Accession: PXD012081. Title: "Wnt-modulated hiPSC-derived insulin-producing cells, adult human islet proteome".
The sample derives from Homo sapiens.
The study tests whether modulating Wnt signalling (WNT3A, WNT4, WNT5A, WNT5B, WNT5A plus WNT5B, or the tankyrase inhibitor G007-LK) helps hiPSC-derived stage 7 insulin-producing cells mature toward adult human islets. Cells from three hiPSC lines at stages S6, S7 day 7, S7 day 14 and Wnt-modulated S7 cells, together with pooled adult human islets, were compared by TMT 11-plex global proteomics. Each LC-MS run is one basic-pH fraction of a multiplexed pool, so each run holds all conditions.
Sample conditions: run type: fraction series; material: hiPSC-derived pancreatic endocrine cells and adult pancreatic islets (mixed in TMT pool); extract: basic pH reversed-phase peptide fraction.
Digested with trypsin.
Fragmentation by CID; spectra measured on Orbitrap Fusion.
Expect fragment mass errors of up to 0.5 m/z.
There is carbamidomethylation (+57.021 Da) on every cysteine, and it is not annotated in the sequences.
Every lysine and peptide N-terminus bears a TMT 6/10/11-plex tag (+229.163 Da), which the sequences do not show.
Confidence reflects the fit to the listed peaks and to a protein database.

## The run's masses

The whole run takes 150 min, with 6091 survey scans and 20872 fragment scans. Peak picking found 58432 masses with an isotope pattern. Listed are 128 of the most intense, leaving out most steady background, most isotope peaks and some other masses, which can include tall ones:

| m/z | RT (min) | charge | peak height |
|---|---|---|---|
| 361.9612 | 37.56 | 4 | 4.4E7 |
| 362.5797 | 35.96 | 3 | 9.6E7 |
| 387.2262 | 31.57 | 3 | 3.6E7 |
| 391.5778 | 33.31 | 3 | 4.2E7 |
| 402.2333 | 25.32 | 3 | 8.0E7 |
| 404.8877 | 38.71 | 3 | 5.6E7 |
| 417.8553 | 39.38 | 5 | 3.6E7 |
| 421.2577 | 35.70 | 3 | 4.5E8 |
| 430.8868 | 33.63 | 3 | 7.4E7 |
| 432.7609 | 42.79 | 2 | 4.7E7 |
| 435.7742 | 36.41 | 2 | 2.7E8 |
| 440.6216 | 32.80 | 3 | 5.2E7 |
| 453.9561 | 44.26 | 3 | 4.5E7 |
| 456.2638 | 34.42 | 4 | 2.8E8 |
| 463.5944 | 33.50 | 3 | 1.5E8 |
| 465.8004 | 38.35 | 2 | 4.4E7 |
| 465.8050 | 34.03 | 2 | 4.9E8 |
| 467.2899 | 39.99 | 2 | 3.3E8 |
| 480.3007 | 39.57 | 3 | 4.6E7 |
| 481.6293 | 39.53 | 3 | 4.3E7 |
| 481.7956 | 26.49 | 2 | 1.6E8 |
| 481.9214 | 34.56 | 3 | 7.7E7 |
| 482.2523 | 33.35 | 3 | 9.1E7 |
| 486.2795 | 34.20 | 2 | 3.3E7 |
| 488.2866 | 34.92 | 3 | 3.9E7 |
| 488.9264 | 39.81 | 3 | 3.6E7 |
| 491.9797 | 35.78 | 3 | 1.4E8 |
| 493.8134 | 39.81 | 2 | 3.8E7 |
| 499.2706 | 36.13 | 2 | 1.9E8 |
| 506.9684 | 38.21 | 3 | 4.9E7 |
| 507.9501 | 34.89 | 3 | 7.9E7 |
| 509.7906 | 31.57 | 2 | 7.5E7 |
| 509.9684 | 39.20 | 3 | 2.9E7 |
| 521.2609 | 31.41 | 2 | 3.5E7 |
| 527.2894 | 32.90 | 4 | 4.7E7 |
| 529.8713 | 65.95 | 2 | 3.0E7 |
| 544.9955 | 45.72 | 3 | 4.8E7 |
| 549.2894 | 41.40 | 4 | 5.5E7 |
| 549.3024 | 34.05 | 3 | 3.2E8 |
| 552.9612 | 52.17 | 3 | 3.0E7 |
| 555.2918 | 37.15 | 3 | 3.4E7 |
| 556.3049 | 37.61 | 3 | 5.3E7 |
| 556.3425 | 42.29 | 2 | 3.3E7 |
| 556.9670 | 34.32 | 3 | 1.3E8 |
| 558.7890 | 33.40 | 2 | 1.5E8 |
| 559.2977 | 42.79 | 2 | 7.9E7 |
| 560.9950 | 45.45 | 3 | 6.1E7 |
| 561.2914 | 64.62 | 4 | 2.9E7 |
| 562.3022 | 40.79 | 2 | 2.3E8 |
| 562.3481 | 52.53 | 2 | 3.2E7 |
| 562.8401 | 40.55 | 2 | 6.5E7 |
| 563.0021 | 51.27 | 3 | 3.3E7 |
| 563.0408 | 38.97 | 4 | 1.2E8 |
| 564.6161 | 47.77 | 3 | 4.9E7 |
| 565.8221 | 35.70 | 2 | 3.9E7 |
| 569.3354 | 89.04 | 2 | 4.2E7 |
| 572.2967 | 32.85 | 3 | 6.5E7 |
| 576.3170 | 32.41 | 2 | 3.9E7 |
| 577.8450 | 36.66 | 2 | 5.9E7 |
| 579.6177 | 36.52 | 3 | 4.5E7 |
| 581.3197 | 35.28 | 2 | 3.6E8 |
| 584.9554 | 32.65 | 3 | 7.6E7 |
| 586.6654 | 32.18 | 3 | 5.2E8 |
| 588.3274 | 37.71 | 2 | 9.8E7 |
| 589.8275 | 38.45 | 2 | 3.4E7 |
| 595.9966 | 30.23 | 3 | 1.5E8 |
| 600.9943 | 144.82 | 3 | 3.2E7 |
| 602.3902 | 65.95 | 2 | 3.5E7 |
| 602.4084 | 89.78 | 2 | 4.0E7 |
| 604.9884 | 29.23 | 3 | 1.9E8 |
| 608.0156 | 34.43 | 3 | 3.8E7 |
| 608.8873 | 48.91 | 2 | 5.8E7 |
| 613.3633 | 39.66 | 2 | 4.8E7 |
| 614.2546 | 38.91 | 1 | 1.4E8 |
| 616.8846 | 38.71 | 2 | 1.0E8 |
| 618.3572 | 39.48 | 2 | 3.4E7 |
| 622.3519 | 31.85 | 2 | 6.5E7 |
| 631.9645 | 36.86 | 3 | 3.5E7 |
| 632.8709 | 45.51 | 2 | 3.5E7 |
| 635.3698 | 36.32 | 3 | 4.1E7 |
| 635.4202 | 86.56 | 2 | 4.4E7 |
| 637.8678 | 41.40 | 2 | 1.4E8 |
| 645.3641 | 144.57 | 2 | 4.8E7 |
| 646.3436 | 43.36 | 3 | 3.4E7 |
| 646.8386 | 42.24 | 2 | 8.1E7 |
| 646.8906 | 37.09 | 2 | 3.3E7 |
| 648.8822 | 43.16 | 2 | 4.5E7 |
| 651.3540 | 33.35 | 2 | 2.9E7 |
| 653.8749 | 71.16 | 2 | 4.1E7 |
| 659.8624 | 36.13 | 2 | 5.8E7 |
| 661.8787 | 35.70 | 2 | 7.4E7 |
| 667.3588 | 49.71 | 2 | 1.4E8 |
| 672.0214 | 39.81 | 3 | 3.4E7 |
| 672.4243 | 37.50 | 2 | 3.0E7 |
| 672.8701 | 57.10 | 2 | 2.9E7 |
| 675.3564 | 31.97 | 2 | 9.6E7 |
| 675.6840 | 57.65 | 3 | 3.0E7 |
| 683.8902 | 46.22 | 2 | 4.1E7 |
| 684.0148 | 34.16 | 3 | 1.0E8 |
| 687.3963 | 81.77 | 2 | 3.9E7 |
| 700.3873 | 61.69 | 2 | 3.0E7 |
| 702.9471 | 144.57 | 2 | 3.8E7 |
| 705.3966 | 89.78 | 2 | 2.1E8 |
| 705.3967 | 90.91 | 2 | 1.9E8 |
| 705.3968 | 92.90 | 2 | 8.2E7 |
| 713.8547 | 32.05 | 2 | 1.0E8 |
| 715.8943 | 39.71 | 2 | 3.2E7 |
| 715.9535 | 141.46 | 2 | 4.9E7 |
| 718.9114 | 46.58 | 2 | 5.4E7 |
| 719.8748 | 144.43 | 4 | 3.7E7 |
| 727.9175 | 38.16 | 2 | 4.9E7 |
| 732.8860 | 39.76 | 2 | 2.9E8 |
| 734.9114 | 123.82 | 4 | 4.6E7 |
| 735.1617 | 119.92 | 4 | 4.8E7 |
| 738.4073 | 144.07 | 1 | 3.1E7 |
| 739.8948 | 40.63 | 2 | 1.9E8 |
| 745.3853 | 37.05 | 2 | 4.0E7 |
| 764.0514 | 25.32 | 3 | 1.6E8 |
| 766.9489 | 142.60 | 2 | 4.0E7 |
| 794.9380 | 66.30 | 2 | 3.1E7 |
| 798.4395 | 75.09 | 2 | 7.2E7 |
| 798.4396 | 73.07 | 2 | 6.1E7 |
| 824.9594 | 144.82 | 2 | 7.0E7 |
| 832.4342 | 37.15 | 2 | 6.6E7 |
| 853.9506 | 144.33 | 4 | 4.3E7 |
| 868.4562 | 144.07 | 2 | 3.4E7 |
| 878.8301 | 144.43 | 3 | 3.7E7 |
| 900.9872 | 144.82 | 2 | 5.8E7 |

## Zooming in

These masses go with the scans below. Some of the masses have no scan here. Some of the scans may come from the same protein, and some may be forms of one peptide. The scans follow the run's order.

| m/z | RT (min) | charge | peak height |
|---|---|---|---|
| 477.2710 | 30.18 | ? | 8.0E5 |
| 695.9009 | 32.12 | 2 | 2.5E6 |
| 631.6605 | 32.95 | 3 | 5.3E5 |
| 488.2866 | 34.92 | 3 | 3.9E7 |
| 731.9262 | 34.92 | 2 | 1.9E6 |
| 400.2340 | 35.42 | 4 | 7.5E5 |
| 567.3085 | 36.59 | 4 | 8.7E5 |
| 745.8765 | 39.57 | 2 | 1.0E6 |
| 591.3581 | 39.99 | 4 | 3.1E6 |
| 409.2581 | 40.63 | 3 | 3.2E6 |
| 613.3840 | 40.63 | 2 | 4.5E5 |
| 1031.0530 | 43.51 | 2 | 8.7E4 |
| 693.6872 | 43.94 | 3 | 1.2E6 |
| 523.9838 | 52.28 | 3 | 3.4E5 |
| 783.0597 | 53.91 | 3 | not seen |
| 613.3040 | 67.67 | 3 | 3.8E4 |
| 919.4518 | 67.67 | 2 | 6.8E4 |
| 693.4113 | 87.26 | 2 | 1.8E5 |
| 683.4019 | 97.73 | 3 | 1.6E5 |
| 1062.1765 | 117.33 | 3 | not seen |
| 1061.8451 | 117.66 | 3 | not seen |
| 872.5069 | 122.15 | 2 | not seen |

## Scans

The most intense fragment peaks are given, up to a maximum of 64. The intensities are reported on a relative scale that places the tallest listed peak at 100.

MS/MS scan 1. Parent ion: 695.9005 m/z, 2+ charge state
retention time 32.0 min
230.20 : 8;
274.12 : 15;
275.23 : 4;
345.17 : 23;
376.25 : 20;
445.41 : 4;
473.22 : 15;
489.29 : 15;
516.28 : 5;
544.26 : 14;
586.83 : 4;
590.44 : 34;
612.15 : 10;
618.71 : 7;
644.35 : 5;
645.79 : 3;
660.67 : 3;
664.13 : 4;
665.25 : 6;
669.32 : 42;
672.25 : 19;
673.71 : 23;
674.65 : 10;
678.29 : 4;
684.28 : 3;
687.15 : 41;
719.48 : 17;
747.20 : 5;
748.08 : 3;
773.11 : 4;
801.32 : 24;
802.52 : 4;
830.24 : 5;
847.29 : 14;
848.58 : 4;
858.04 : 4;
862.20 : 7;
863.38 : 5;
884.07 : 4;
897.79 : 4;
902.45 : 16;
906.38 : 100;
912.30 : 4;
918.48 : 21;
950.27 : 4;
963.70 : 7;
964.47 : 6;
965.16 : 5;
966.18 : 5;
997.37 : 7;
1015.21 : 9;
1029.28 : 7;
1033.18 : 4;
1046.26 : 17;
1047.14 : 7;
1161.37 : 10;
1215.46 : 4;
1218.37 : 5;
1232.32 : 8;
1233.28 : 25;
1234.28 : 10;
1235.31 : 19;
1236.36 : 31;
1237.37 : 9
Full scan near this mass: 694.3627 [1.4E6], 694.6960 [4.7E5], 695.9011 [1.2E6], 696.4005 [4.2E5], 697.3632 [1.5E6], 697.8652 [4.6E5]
Assigned peaks: b1+ at 345.17 | y1+ at 376.25 | b2+ at 473.22 | y2+ at 489.29 | a3+ at 516.28 | b3+ at 544.26 | y3+ at 590.44 | a4+ at 644.35 | b4+ at 672.25 | precursor-H2O++ at 687.15 | y4+ at 719.48 | b5+ at 801.32 | b6+ at 902.45 | y6+ at 918.48
Sequences that fit:
1. DQAQETLK | confident, 99%

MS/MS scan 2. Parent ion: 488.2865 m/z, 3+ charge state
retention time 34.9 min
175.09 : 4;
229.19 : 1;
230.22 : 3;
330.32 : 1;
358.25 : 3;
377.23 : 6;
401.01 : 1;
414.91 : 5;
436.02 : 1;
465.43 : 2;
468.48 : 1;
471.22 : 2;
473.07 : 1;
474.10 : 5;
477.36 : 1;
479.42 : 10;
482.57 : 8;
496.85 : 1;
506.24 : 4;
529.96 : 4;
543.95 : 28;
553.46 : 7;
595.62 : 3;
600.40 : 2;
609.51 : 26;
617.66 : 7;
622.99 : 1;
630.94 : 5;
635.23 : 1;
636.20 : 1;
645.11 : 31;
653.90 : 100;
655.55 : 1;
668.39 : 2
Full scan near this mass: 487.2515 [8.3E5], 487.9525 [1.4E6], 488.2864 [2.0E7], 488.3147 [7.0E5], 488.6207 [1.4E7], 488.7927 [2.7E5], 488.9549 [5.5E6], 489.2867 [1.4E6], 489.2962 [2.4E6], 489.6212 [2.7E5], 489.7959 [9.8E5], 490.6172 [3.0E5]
Assigned peaks: y1+ at 175.09 | b1+ at 358.25 | y3+ at 377.23 | b3++ at 414.91 | b4++ at 479.42 | precursor-H2O+++ at 482.57 | y4+ at 506.24 | b5++ at 543.95 | y7++ at 553.46 | b6++ at 609.51 | y5+ at 635.23 | b7++ at 645.11
Sequences that fit:
1. QLKEEMAR | confident, 99%

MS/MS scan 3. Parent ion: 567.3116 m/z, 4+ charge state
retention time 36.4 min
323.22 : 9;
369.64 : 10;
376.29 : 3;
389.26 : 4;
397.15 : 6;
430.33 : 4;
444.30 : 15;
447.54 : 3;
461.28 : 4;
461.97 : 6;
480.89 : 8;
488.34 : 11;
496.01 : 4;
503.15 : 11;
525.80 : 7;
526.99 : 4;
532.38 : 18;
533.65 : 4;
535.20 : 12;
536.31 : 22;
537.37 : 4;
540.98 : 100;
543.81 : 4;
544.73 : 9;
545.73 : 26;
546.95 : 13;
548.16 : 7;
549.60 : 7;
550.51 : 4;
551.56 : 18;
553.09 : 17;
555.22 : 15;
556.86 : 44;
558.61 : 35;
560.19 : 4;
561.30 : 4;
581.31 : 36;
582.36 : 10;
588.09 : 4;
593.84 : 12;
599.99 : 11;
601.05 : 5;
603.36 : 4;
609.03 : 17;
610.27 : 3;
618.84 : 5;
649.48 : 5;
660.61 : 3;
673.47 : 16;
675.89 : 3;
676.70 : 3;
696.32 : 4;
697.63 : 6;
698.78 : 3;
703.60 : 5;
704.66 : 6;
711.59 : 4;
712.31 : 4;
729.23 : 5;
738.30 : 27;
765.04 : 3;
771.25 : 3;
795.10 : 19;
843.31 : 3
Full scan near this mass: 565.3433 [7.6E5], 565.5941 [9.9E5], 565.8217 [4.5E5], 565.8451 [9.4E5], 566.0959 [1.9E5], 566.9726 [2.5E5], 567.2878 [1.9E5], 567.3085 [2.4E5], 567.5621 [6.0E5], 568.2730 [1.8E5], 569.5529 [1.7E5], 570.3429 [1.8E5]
Assigned peaks: y3+ at 389.26 | b2+ at 444.30 | y6++ at 480.89 | y4+ at 488.34 | y7++ at 544.73 | y12-H2O+++ at 556.86 | b3+ at 581.31 | b3+ 13C at 582.36 | b11+++ at 593.84 | y8-H2O++ at 599.99 | y5+ at 603.36 | y8++ at 609.03 | y9++ at 673.47 | y10++ at 738.30 | y11++ at 795.10
Sequences that fit:
1. VDHPNEEQQKDVTLR | confident, 99%

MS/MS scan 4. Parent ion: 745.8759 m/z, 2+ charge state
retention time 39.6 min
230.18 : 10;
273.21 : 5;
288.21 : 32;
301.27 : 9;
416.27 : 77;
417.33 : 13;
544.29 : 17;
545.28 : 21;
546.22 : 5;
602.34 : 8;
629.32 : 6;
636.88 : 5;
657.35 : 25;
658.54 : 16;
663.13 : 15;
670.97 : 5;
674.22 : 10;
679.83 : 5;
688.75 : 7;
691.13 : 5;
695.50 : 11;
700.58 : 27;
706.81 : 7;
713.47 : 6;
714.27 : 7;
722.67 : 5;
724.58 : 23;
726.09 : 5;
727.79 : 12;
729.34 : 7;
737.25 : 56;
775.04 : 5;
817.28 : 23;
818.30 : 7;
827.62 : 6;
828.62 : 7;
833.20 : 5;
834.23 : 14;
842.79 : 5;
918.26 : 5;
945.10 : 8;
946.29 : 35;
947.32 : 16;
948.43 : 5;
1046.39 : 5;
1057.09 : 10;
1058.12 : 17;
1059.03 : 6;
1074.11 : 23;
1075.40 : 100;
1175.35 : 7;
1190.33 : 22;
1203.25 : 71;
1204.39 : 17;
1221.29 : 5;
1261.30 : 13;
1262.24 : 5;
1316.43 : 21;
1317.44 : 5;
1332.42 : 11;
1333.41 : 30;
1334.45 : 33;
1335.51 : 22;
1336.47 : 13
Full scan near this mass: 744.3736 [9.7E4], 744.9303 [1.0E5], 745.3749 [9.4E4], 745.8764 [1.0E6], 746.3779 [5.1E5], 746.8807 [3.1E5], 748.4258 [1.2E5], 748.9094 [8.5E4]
Assigned peaks: a1+ at 273.21 | y2+ at 288.21 | b1+ at 301.27 | b2+ at 416.27 | b2+ 13C at 417.33 | b3+ at 544.29 | y4+ at 545.28 | y4+ 13C at 546.22 | a4+ at 629.32 | b4+ at 657.35 | y5+ at 674.22 | b5+ at 817.28 | b5+ 13C at 818.30 | y6+ at 834.23 | a6+ at 918.26 | b6+ at 946.29 | a7+ at 1046.39 | y8+ at 1075.40 | a8+ at 1175.35 | y9+ at 1190.33 | b8+ at 1203.25 | b8+ 13C at 1204.39 | b9+ at 1316.43 | b9+ 13C at 1317.44
Sequences that fit:
1. ADQLCQ[Deamidated]QELR | leaning, 75%
2. ADQLCQQ[Deamidated]ELR | doubtful, 25%

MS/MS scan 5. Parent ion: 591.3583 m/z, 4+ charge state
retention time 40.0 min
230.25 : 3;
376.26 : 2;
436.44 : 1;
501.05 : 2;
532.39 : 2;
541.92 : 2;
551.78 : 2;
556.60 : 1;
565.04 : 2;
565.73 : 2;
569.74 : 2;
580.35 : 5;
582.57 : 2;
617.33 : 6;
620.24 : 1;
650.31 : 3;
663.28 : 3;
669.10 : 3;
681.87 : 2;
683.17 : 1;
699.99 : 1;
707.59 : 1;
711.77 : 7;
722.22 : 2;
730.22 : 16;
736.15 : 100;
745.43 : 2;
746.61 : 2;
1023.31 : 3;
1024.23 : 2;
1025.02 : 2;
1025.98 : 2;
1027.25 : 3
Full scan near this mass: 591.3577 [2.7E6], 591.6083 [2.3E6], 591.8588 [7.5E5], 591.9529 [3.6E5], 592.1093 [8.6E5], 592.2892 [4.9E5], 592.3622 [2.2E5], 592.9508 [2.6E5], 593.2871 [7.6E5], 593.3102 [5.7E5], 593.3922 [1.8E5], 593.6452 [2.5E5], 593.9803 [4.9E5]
Assigned peaks: b5++ at 501.05 | b6++ at 565.73 | y8++ at 681.87 | y9++ at 746.61
Sequences that fit:
1. GQVKEEGINKSEK | fairly confident, 90%

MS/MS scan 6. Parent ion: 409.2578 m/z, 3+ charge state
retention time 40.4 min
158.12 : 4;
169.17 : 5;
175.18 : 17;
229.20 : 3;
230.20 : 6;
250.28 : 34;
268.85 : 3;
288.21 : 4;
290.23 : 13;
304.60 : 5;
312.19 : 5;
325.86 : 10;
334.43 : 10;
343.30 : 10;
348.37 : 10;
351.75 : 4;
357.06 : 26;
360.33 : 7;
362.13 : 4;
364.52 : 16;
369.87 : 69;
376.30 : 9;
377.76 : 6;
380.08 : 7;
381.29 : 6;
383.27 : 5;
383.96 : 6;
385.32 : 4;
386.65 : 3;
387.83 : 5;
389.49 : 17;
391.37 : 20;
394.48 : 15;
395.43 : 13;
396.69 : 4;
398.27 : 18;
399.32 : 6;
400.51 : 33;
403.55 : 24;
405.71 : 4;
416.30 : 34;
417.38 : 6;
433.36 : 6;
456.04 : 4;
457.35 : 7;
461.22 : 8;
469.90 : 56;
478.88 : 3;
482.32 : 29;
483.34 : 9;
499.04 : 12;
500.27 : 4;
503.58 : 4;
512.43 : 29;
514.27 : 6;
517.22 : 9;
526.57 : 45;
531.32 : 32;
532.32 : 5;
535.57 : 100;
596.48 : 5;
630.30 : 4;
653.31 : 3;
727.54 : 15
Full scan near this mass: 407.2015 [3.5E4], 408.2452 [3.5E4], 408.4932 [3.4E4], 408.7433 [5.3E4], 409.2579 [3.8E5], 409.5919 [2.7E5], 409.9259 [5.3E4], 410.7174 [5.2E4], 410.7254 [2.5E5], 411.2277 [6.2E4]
Assigned peaks: y1-NH3+ at 158.12 | y1+ at 175.18 | b2++ at 250.28 | y2+ at 288.21 | b1+ at 343.30 | b4++ at 348.37 | y6++ at 364.52 | y3-H2O+ at 398.27 | precursor-H2O+++ at 403.55 | y3+ at 416.30 | y3+ 13C at 417.38 | b6++ at 469.90 | b2-NH3+ at 482.32 | b2-NH3+ 13C at 483.34 | b7++ at 526.57 | y4+ at 531.32 | y4+ 13C at 532.32 | b3+ at 596.48 | y5+ at 630.30 | y6+ at 727.54
Sequences that fit:
1. LRPVDQLR | confident, 99%

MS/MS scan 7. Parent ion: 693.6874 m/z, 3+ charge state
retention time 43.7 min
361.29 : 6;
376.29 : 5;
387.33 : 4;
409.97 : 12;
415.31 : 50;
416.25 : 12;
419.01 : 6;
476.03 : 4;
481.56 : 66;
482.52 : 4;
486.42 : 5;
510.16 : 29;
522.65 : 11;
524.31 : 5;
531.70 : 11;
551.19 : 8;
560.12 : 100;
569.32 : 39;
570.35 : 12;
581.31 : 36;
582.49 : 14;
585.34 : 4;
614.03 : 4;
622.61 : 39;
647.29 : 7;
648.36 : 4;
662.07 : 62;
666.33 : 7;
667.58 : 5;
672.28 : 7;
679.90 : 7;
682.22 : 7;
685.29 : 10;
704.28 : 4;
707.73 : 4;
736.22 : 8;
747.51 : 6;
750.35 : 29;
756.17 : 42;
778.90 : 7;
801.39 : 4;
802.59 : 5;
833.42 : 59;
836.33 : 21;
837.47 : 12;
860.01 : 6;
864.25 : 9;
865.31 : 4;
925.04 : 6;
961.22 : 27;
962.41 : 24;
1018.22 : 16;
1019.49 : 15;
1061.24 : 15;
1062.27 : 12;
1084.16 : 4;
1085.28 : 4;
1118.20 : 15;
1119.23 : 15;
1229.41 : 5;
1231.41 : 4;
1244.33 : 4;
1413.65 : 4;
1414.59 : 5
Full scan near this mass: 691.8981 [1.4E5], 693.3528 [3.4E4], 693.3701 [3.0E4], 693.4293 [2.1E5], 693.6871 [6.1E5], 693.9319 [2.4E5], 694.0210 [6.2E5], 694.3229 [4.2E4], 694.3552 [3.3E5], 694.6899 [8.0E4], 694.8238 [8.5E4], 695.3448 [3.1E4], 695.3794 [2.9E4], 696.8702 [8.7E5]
Assigned peaks: b2+ at 415.31 | b2+ 13C at 416.25 | y9++ at 481.56 | y10++ at 510.16 | b9-H2O++ or b9-NH3++ at 522.65 | b9++ at 531.70 | b10++ at 560.12 | b4+ at 569.32 | b4+ 13C at 570.35 | y5+ at 581.31 | y5+ 13C at 582.49 | y12++ at 622.61 | b5+ at 666.33 | b14++ at 750.35 | y15++ at 756.17 | b7+ at 836.33 | b7+ 13C at 837.47 | b16++ at 860.01 | y8+ at 864.25 | y8+ 13C at 865.31 | y9+ at 961.22 | y10+ at 1018.22 | b9+ at 1061.24 | b9+ 13C at 1062.27 | b10+ at 1118.20 | y14+ at 1413.65 | y14+ 13C at 1414.59
Sequences that fit:
1. GQPGPP[Oxidation]GPQGPP[Oxidation]GIGYEGR | leaning, 70%

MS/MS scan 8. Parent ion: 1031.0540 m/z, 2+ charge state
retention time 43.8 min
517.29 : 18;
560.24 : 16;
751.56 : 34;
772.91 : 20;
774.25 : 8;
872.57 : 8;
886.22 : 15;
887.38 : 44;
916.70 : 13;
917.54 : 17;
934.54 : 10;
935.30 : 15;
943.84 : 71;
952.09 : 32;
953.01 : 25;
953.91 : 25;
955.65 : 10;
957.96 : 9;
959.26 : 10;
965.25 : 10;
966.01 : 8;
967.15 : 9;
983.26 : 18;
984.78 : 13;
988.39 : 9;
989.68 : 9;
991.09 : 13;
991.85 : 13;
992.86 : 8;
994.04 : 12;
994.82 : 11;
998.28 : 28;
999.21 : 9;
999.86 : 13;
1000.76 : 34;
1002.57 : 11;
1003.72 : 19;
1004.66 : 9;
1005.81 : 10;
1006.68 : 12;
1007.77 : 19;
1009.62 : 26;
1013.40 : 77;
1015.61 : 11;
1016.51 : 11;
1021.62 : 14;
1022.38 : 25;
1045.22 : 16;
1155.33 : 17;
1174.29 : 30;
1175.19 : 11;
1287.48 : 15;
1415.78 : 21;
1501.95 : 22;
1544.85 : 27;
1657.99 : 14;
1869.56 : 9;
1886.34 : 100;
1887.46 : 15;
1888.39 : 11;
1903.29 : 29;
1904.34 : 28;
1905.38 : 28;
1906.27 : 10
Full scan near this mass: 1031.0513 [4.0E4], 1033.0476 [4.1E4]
Assigned peaks: y4+ at 517.29 | b3+ at 560.24 | y10++ at 751.56 | b9++ at 772.91 | y6+ at 774.25 | y7+ at 887.38 | b4+ at 917.54 | b12++ at 943.84 | y8+ at 1016.51 | b8+ at 1415.78 | y10+ at 1501.95 | b9+ at 1544.85 | b10+ at 1657.99
Sequences that fit:
1. SNEKQELQELNDR | confident, 99%

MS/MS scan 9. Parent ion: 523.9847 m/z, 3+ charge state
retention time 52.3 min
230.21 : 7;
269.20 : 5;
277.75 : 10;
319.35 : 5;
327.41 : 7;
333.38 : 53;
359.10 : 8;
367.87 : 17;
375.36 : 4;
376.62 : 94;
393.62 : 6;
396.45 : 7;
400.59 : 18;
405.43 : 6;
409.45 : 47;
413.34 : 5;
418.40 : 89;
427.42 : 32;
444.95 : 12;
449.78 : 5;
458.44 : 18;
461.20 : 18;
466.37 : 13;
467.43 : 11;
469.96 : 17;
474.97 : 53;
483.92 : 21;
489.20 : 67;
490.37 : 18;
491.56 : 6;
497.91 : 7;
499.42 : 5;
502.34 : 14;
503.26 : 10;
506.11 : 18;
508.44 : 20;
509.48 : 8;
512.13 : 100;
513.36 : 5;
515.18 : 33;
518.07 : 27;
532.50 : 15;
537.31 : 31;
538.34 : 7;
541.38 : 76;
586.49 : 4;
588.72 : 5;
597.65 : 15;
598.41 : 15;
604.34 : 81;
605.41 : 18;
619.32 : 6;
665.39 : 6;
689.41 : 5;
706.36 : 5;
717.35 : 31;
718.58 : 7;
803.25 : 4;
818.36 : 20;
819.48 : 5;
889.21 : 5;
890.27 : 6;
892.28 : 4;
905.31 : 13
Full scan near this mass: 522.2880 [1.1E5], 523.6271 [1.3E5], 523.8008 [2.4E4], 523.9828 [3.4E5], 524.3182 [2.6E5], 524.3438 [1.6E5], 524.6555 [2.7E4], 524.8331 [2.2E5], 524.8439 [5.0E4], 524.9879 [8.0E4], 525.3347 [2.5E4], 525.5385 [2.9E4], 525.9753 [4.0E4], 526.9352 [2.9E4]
Assigned peaks: b3++ at 269.20 | b4++ at 333.38 | y4++ or y1-NH3+ at 359.10 | b5-H2O++ at 367.87 | b5++ at 376.62 | y5++ at 409.45 | b6-H2O++ at 418.40 | b6++ at 427.42 | b7-H2O++ at 474.97 | b7++ at 483.92 | y2+ at 489.20 | y2+ 13C at 490.37 | y7-H2O++ at 508.44 | precursor-H2O+++ at 518.07 | b8-H2O++ at 532.50 | b3+ at 537.31 | b3+ 13C at 538.34 | b8++ at 541.38 | b9++ at 597.65 | y3+ at 604.34 | y3+ 13C at 605.41 | b4+ at 665.39 | y4+ at 717.35 | y5+ at 818.36 | y5+ 13C at 819.48 | y6+ at 905.31
Sequences that fit:
1. GIHQSTIDLK | confident, 99%

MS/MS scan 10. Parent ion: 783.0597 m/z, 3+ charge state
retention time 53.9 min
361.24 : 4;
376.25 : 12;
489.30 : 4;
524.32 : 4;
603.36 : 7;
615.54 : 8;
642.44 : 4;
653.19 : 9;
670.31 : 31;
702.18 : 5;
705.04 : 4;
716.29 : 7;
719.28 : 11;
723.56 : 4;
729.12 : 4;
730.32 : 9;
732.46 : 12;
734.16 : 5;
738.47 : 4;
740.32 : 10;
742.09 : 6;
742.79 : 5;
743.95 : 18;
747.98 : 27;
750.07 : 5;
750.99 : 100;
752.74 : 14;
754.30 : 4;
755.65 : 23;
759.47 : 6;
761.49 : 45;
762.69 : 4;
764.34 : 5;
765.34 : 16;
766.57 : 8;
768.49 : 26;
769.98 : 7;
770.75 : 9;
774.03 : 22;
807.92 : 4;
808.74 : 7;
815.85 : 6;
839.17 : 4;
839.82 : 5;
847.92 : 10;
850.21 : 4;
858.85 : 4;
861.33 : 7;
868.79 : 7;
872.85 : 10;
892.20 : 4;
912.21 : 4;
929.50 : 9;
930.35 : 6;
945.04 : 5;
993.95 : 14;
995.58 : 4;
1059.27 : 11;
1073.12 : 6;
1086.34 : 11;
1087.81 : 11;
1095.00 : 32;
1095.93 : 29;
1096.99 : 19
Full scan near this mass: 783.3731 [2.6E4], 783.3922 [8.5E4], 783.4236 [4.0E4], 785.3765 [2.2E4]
Assigned peaks: b1+ at 361.24 | y1+ at 376.25 | y2+ at 489.30 | b2+ at 524.32 | y3+ at 603.36 | b3+ at 653.19 | b8-H2O++ at 670.31 | y4+ at 732.46 | b9++ at 743.95 | b4-H2O+ at 764.34 | y11++ at 847.92 | y5+ at 861.33 | b11++ at 872.85 | y13++ at 993.95
Sequences that fit:
1. MYEEYQRQEEENIK | confident, 99%

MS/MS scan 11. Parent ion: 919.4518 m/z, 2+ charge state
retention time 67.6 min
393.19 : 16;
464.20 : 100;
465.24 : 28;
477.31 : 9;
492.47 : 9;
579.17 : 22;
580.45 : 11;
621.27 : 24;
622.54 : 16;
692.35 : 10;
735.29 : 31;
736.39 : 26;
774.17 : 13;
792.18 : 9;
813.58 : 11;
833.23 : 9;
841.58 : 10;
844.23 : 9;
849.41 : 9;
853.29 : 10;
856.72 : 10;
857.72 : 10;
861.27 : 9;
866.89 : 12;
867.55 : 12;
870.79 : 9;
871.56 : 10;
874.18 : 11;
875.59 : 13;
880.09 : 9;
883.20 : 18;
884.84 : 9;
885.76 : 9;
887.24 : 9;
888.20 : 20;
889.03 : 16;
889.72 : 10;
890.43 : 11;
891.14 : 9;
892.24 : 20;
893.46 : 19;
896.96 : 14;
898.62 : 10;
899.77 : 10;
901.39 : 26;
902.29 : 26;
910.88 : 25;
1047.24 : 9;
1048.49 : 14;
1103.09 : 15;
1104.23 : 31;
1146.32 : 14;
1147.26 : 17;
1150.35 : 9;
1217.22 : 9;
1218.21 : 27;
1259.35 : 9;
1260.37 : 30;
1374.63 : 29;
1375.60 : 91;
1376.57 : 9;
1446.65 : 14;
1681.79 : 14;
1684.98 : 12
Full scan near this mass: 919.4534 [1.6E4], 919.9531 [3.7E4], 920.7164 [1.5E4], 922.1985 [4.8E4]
Assigned peaks: b1+ at 393.19 | a2+ or y3+ at 464.20 | y4+ at 579.17 | b3+ at 621.27 | y5+ at 692.35 | b4+ at 735.29 | b6-H2O+ or y7-H2O+ at 901.39 | y7-NH3+ or b6-NH3+ at 902.29 | b10+ at 1374.63
Sequences that fit:
1. YVENPSQVLN[Deamidated]CER | confident, 99%

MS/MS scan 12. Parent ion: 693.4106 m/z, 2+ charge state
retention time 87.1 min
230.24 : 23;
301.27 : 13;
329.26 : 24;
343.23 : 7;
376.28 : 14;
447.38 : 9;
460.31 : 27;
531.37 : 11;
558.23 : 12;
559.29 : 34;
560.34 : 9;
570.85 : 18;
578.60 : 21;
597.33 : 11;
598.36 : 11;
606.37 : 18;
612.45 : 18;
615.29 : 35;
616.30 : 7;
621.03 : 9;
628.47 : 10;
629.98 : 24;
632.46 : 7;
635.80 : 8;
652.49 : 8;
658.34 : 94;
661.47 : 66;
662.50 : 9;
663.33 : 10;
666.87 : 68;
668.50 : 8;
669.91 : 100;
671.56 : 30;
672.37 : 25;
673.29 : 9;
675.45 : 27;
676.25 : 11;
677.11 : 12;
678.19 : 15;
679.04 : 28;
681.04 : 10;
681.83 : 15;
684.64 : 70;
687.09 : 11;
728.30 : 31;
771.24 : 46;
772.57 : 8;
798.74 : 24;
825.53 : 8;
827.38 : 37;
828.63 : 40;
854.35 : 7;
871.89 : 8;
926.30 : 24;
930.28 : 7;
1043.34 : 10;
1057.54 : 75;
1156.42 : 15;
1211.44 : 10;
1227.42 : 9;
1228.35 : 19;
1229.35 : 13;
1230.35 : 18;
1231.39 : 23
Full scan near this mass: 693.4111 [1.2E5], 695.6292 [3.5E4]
Assigned peaks: a1+ at 301.27 | b1+ at 329.26 | b2+ at 460.31 | a3+ at 531.37 | y5+ at 558.23 | b3+ at 559.29 | b3+ 13C at 560.34 | y6-H2O+ at 597.33 | y6+ at 615.29 | y6+ 13C at 616.30 | b4+ at 658.34 | precursor-H2O++ at 684.64 | y7+ at 728.30 | b5+ at 771.24 | y8+ at 827.38 | b6+ at 828.63 | y9+ at 926.30 | y10+ at 1057.54
Sequences that fit:
1. VMVVLGPQTGR | confident, 99%

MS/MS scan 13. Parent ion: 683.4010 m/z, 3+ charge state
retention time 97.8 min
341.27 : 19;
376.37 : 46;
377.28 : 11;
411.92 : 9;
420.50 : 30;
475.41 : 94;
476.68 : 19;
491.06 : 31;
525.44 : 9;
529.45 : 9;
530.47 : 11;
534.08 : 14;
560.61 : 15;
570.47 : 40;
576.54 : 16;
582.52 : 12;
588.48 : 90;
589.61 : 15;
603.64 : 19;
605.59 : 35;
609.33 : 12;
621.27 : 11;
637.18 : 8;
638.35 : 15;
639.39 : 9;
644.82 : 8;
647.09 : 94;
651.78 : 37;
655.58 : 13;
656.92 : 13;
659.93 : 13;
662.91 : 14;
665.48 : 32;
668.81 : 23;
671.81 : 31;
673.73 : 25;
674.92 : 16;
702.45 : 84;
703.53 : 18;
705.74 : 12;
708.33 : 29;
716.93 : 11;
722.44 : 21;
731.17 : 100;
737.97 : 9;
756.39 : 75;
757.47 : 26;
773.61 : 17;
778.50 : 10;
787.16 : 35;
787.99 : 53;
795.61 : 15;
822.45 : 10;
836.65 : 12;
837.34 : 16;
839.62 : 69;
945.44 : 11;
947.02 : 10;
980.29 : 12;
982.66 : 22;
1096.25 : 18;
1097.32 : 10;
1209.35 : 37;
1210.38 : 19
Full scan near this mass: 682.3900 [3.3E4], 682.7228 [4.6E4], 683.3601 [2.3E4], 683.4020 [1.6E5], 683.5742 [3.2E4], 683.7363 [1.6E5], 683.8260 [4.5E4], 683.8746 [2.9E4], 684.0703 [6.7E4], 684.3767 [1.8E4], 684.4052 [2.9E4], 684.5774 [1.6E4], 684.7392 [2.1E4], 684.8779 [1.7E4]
Assigned peaks: y1+ at 376.37 | y1+ 13C at 377.28 | y5++ at 420.50 | y2+ at 475.41 | y7++ at 534.08 | y3-H2O+ at 570.47 | y3+ at 588.48 | y3+ 13C at 589.61 | b10++ at 605.59 | y9++ at 647.09 | y4+ at 702.45 | y4+ 13C at 703.53 | y11++ or b12++ at 731.17 | b6+ at 756.39 | b6+ 13C at 757.47 | b13-H2O++ or y12-H2O++ at 778.50 | y5+ at 839.62 | b8+ at 982.66
Sequences that fit:
1. SGTLPAPENIHNIVK | confident, 99%

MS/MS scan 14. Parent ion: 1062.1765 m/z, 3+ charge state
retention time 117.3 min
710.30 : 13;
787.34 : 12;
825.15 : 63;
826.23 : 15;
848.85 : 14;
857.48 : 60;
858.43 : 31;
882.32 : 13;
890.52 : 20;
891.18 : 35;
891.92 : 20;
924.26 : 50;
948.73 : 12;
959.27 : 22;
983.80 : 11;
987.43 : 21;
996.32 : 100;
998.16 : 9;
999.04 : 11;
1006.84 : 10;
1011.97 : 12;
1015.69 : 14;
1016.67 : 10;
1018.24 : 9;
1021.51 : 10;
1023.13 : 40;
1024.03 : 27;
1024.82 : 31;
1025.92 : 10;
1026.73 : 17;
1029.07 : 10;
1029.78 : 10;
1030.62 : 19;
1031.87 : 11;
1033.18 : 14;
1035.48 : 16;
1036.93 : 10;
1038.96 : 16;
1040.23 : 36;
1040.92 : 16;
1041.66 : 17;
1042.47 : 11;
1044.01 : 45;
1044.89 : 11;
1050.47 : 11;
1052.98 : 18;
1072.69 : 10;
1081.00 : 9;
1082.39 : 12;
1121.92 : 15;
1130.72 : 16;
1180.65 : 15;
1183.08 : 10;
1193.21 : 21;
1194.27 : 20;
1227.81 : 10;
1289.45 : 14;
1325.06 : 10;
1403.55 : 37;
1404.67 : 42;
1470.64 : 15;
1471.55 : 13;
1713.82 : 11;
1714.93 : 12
Assigned peaks: y7+ at 710.30 | b5+ at 787.34 | y8+ at 825.15 | y8+ 13C at 826.23 | b14++ at 857.48 | y17++ at 891.18 | y9+ at 924.26 | b7+ at 959.27 | b16++ at 996.32 | y10+ at 1023.13 | y10+ 13C at 1024.03 | b17++ at 1024.82 | b18++ at 1081.00 | b19++ at 1130.72 | b10+ at 1289.45 | b11+ at 1403.55 | y14+ at 1470.64 | y14+ 13C at 1471.55 | b14+ at 1713.82 | b14+ 13C at 1714.93
Sequences that fit:
1. VTDIEATDTNNPNVNYGIVVDCGSSGSR via the M+1 peak | fairly confident, 90%

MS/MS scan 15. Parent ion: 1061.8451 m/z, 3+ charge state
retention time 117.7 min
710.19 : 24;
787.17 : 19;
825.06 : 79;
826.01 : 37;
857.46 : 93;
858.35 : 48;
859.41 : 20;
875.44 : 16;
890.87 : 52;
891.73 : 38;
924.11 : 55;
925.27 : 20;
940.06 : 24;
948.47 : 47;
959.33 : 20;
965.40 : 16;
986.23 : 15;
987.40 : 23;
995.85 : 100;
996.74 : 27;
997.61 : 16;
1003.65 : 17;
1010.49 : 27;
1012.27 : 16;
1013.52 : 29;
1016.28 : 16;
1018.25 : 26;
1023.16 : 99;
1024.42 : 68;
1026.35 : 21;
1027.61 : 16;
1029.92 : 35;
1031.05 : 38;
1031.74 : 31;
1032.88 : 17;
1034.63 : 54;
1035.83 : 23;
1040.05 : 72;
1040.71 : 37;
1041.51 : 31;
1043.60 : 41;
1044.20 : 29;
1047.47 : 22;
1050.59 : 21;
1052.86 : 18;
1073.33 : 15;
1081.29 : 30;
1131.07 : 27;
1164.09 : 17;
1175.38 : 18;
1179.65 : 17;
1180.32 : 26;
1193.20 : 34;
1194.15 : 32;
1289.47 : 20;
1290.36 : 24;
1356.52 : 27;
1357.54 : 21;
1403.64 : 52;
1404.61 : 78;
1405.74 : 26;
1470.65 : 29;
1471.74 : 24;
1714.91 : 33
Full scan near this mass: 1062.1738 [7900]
Assigned peaks: y7+ at 710.19 | b5+ at 787.17 | y8+ at 825.06 | y8+ 13C at 826.01 | b14++ at 857.46 | y17++ at 890.87 | y9+ at 924.11 | y9+ 13C at 925.27 | b7+ at 959.33 | b16++ at 995.85 | y10+ at 1023.16 | b17++ at 1024.42 | b18++ at 1081.29 | b9+ at 1175.38 | b20++ at 1180.32 | y12+ at 1193.20 | y12+ 13C at 1194.15 | b10+ at 1289.47 | y13+ at 1356.52 | y13+ 13C at 1357.54 | b11+ at 1403.64
Sequences that fit:
1. VTDIEATDTNNPNVNYGIVVDCGSSGSR | fairly confident, 90%

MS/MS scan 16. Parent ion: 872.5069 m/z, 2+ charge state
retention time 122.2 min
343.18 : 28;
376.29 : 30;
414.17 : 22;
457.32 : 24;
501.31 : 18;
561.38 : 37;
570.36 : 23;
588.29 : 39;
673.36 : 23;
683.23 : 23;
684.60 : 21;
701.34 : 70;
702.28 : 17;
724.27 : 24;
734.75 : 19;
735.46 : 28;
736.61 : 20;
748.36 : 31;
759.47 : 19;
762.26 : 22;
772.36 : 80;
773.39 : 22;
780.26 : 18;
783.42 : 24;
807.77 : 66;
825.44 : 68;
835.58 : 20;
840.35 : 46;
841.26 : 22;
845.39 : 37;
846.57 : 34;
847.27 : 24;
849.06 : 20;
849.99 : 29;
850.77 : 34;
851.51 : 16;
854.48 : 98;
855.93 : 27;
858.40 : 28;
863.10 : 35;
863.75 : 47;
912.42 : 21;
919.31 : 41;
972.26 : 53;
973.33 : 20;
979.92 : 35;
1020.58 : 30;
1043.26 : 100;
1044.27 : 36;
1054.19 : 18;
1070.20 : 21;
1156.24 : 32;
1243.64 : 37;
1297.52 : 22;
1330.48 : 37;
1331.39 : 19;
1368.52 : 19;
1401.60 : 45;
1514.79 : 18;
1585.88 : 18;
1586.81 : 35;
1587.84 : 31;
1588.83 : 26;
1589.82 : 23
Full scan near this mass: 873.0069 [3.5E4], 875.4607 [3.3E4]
Assigned peaks: b1+ at 343.18 | y1+ at 376.29 | b2+ at 414.17 | b3+ at 501.31 | y3+ at 561.38 | b4-H2O+ at 570.36 | b4+ at 588.29 | a5+ at 673.36 | b5-H2O+ at 683.23 | b5+ at 701.34 | b5+ 13C at 702.28 | y4+ at 724.27 | b6+ at 772.36 | b6+ 13C at 773.39 | y5+ at 825.44 | precursor-H2O++ at 863.75 | b7+ at 919.31 | y6+ at 972.26 | y6+ 13C at 973.33 | b8+ at 1020.58 | y7+ at 1043.26 | y7+ 13C at 1044.27 | y8+ at 1156.24 | y9+ at 1243.64 | b10+ at 1297.52 | y10+ at 1330.48 | y10+ 13C at 1331.39 | b11+ at 1368.52 | y11+ at 1401.60
Sequences that fit:
1. LASSIAFTYNAK | confident, 99%

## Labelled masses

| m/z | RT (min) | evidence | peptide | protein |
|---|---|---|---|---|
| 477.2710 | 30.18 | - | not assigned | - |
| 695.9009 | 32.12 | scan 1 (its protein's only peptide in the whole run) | DQAQETLK | ALPL (rests on one peptide) |
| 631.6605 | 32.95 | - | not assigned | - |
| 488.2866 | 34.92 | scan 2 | QLKEEMAR | PRPH |
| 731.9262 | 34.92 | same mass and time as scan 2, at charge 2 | QLKEEMAR | PRPH |
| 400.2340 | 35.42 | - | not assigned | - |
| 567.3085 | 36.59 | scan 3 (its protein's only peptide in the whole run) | VDHPNEEQQKDVTLR | FERMT1 (rests on one peptide) |
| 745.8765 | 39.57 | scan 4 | ADQLCQ[Deamidated]QELR (site uncertain) | PRPH |
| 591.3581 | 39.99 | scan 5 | GQVKEEGINKSEK | PARP1 |
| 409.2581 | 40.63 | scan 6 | LRPVDQLR | NUP155 |
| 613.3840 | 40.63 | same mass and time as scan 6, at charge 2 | LRPVDQLR | NUP155 |
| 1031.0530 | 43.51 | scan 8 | SNEKQELQELNDR | PRPH |
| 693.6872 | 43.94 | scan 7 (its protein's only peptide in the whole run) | GQPGPP[Oxidation]GPQGPP[Oxidation]GIGYEGR (uncertain) | COL18A1, if the peptide is right (rests on one peptide) |
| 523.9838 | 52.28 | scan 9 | GIHQSTIDLK | TRIM25 |
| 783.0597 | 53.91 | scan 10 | MYEEYQRQEEENIK | NBEA |
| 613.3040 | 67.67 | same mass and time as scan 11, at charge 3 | YVENPSQVLN[Deamidated]CER | NUP155 |
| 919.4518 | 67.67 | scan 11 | YVENPSQVLN[Deamidated]CER | NUP155 |
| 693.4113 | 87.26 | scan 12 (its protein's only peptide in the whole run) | VMVVLGPQTGR | GPKOW (rests on one peptide) |
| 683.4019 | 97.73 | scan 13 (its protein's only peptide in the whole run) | SGTLPAPENIHNIVK | PIGA (rests on one peptide) |
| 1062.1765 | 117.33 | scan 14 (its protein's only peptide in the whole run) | VTDIEATDTNNPNVNYGIVVDCGSSGSR via the M+1 peak | ENTPD4 (rests on one peptide) |
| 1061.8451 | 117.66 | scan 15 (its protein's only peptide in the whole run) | VTDIEATDTNNPNVNYGIVVDCGSSGSR | ENTPD4 (rests on one peptide) |
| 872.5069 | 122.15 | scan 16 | LASSIAFTYNAK | NBEA |

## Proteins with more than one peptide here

- Scans 2, 4 and 8: 3 peptides of Peripherin (PRPH, P41219). These scans cover residues 95-107, 140-149 and 367-374 of its 470 residues.
- Scans 6 and 11: 2 peptides of Nuclear pore complex protein Nup155 (NUP155, O75694). These scans cover residues 514-521 and 1334-1346 of its 1391 residues.
- Scans 10 and 16: 2 peptides of Neurobeachin (NBEA, Q8NFP9). These scans cover residues 439-450 and 961-974 of its 2946 residues.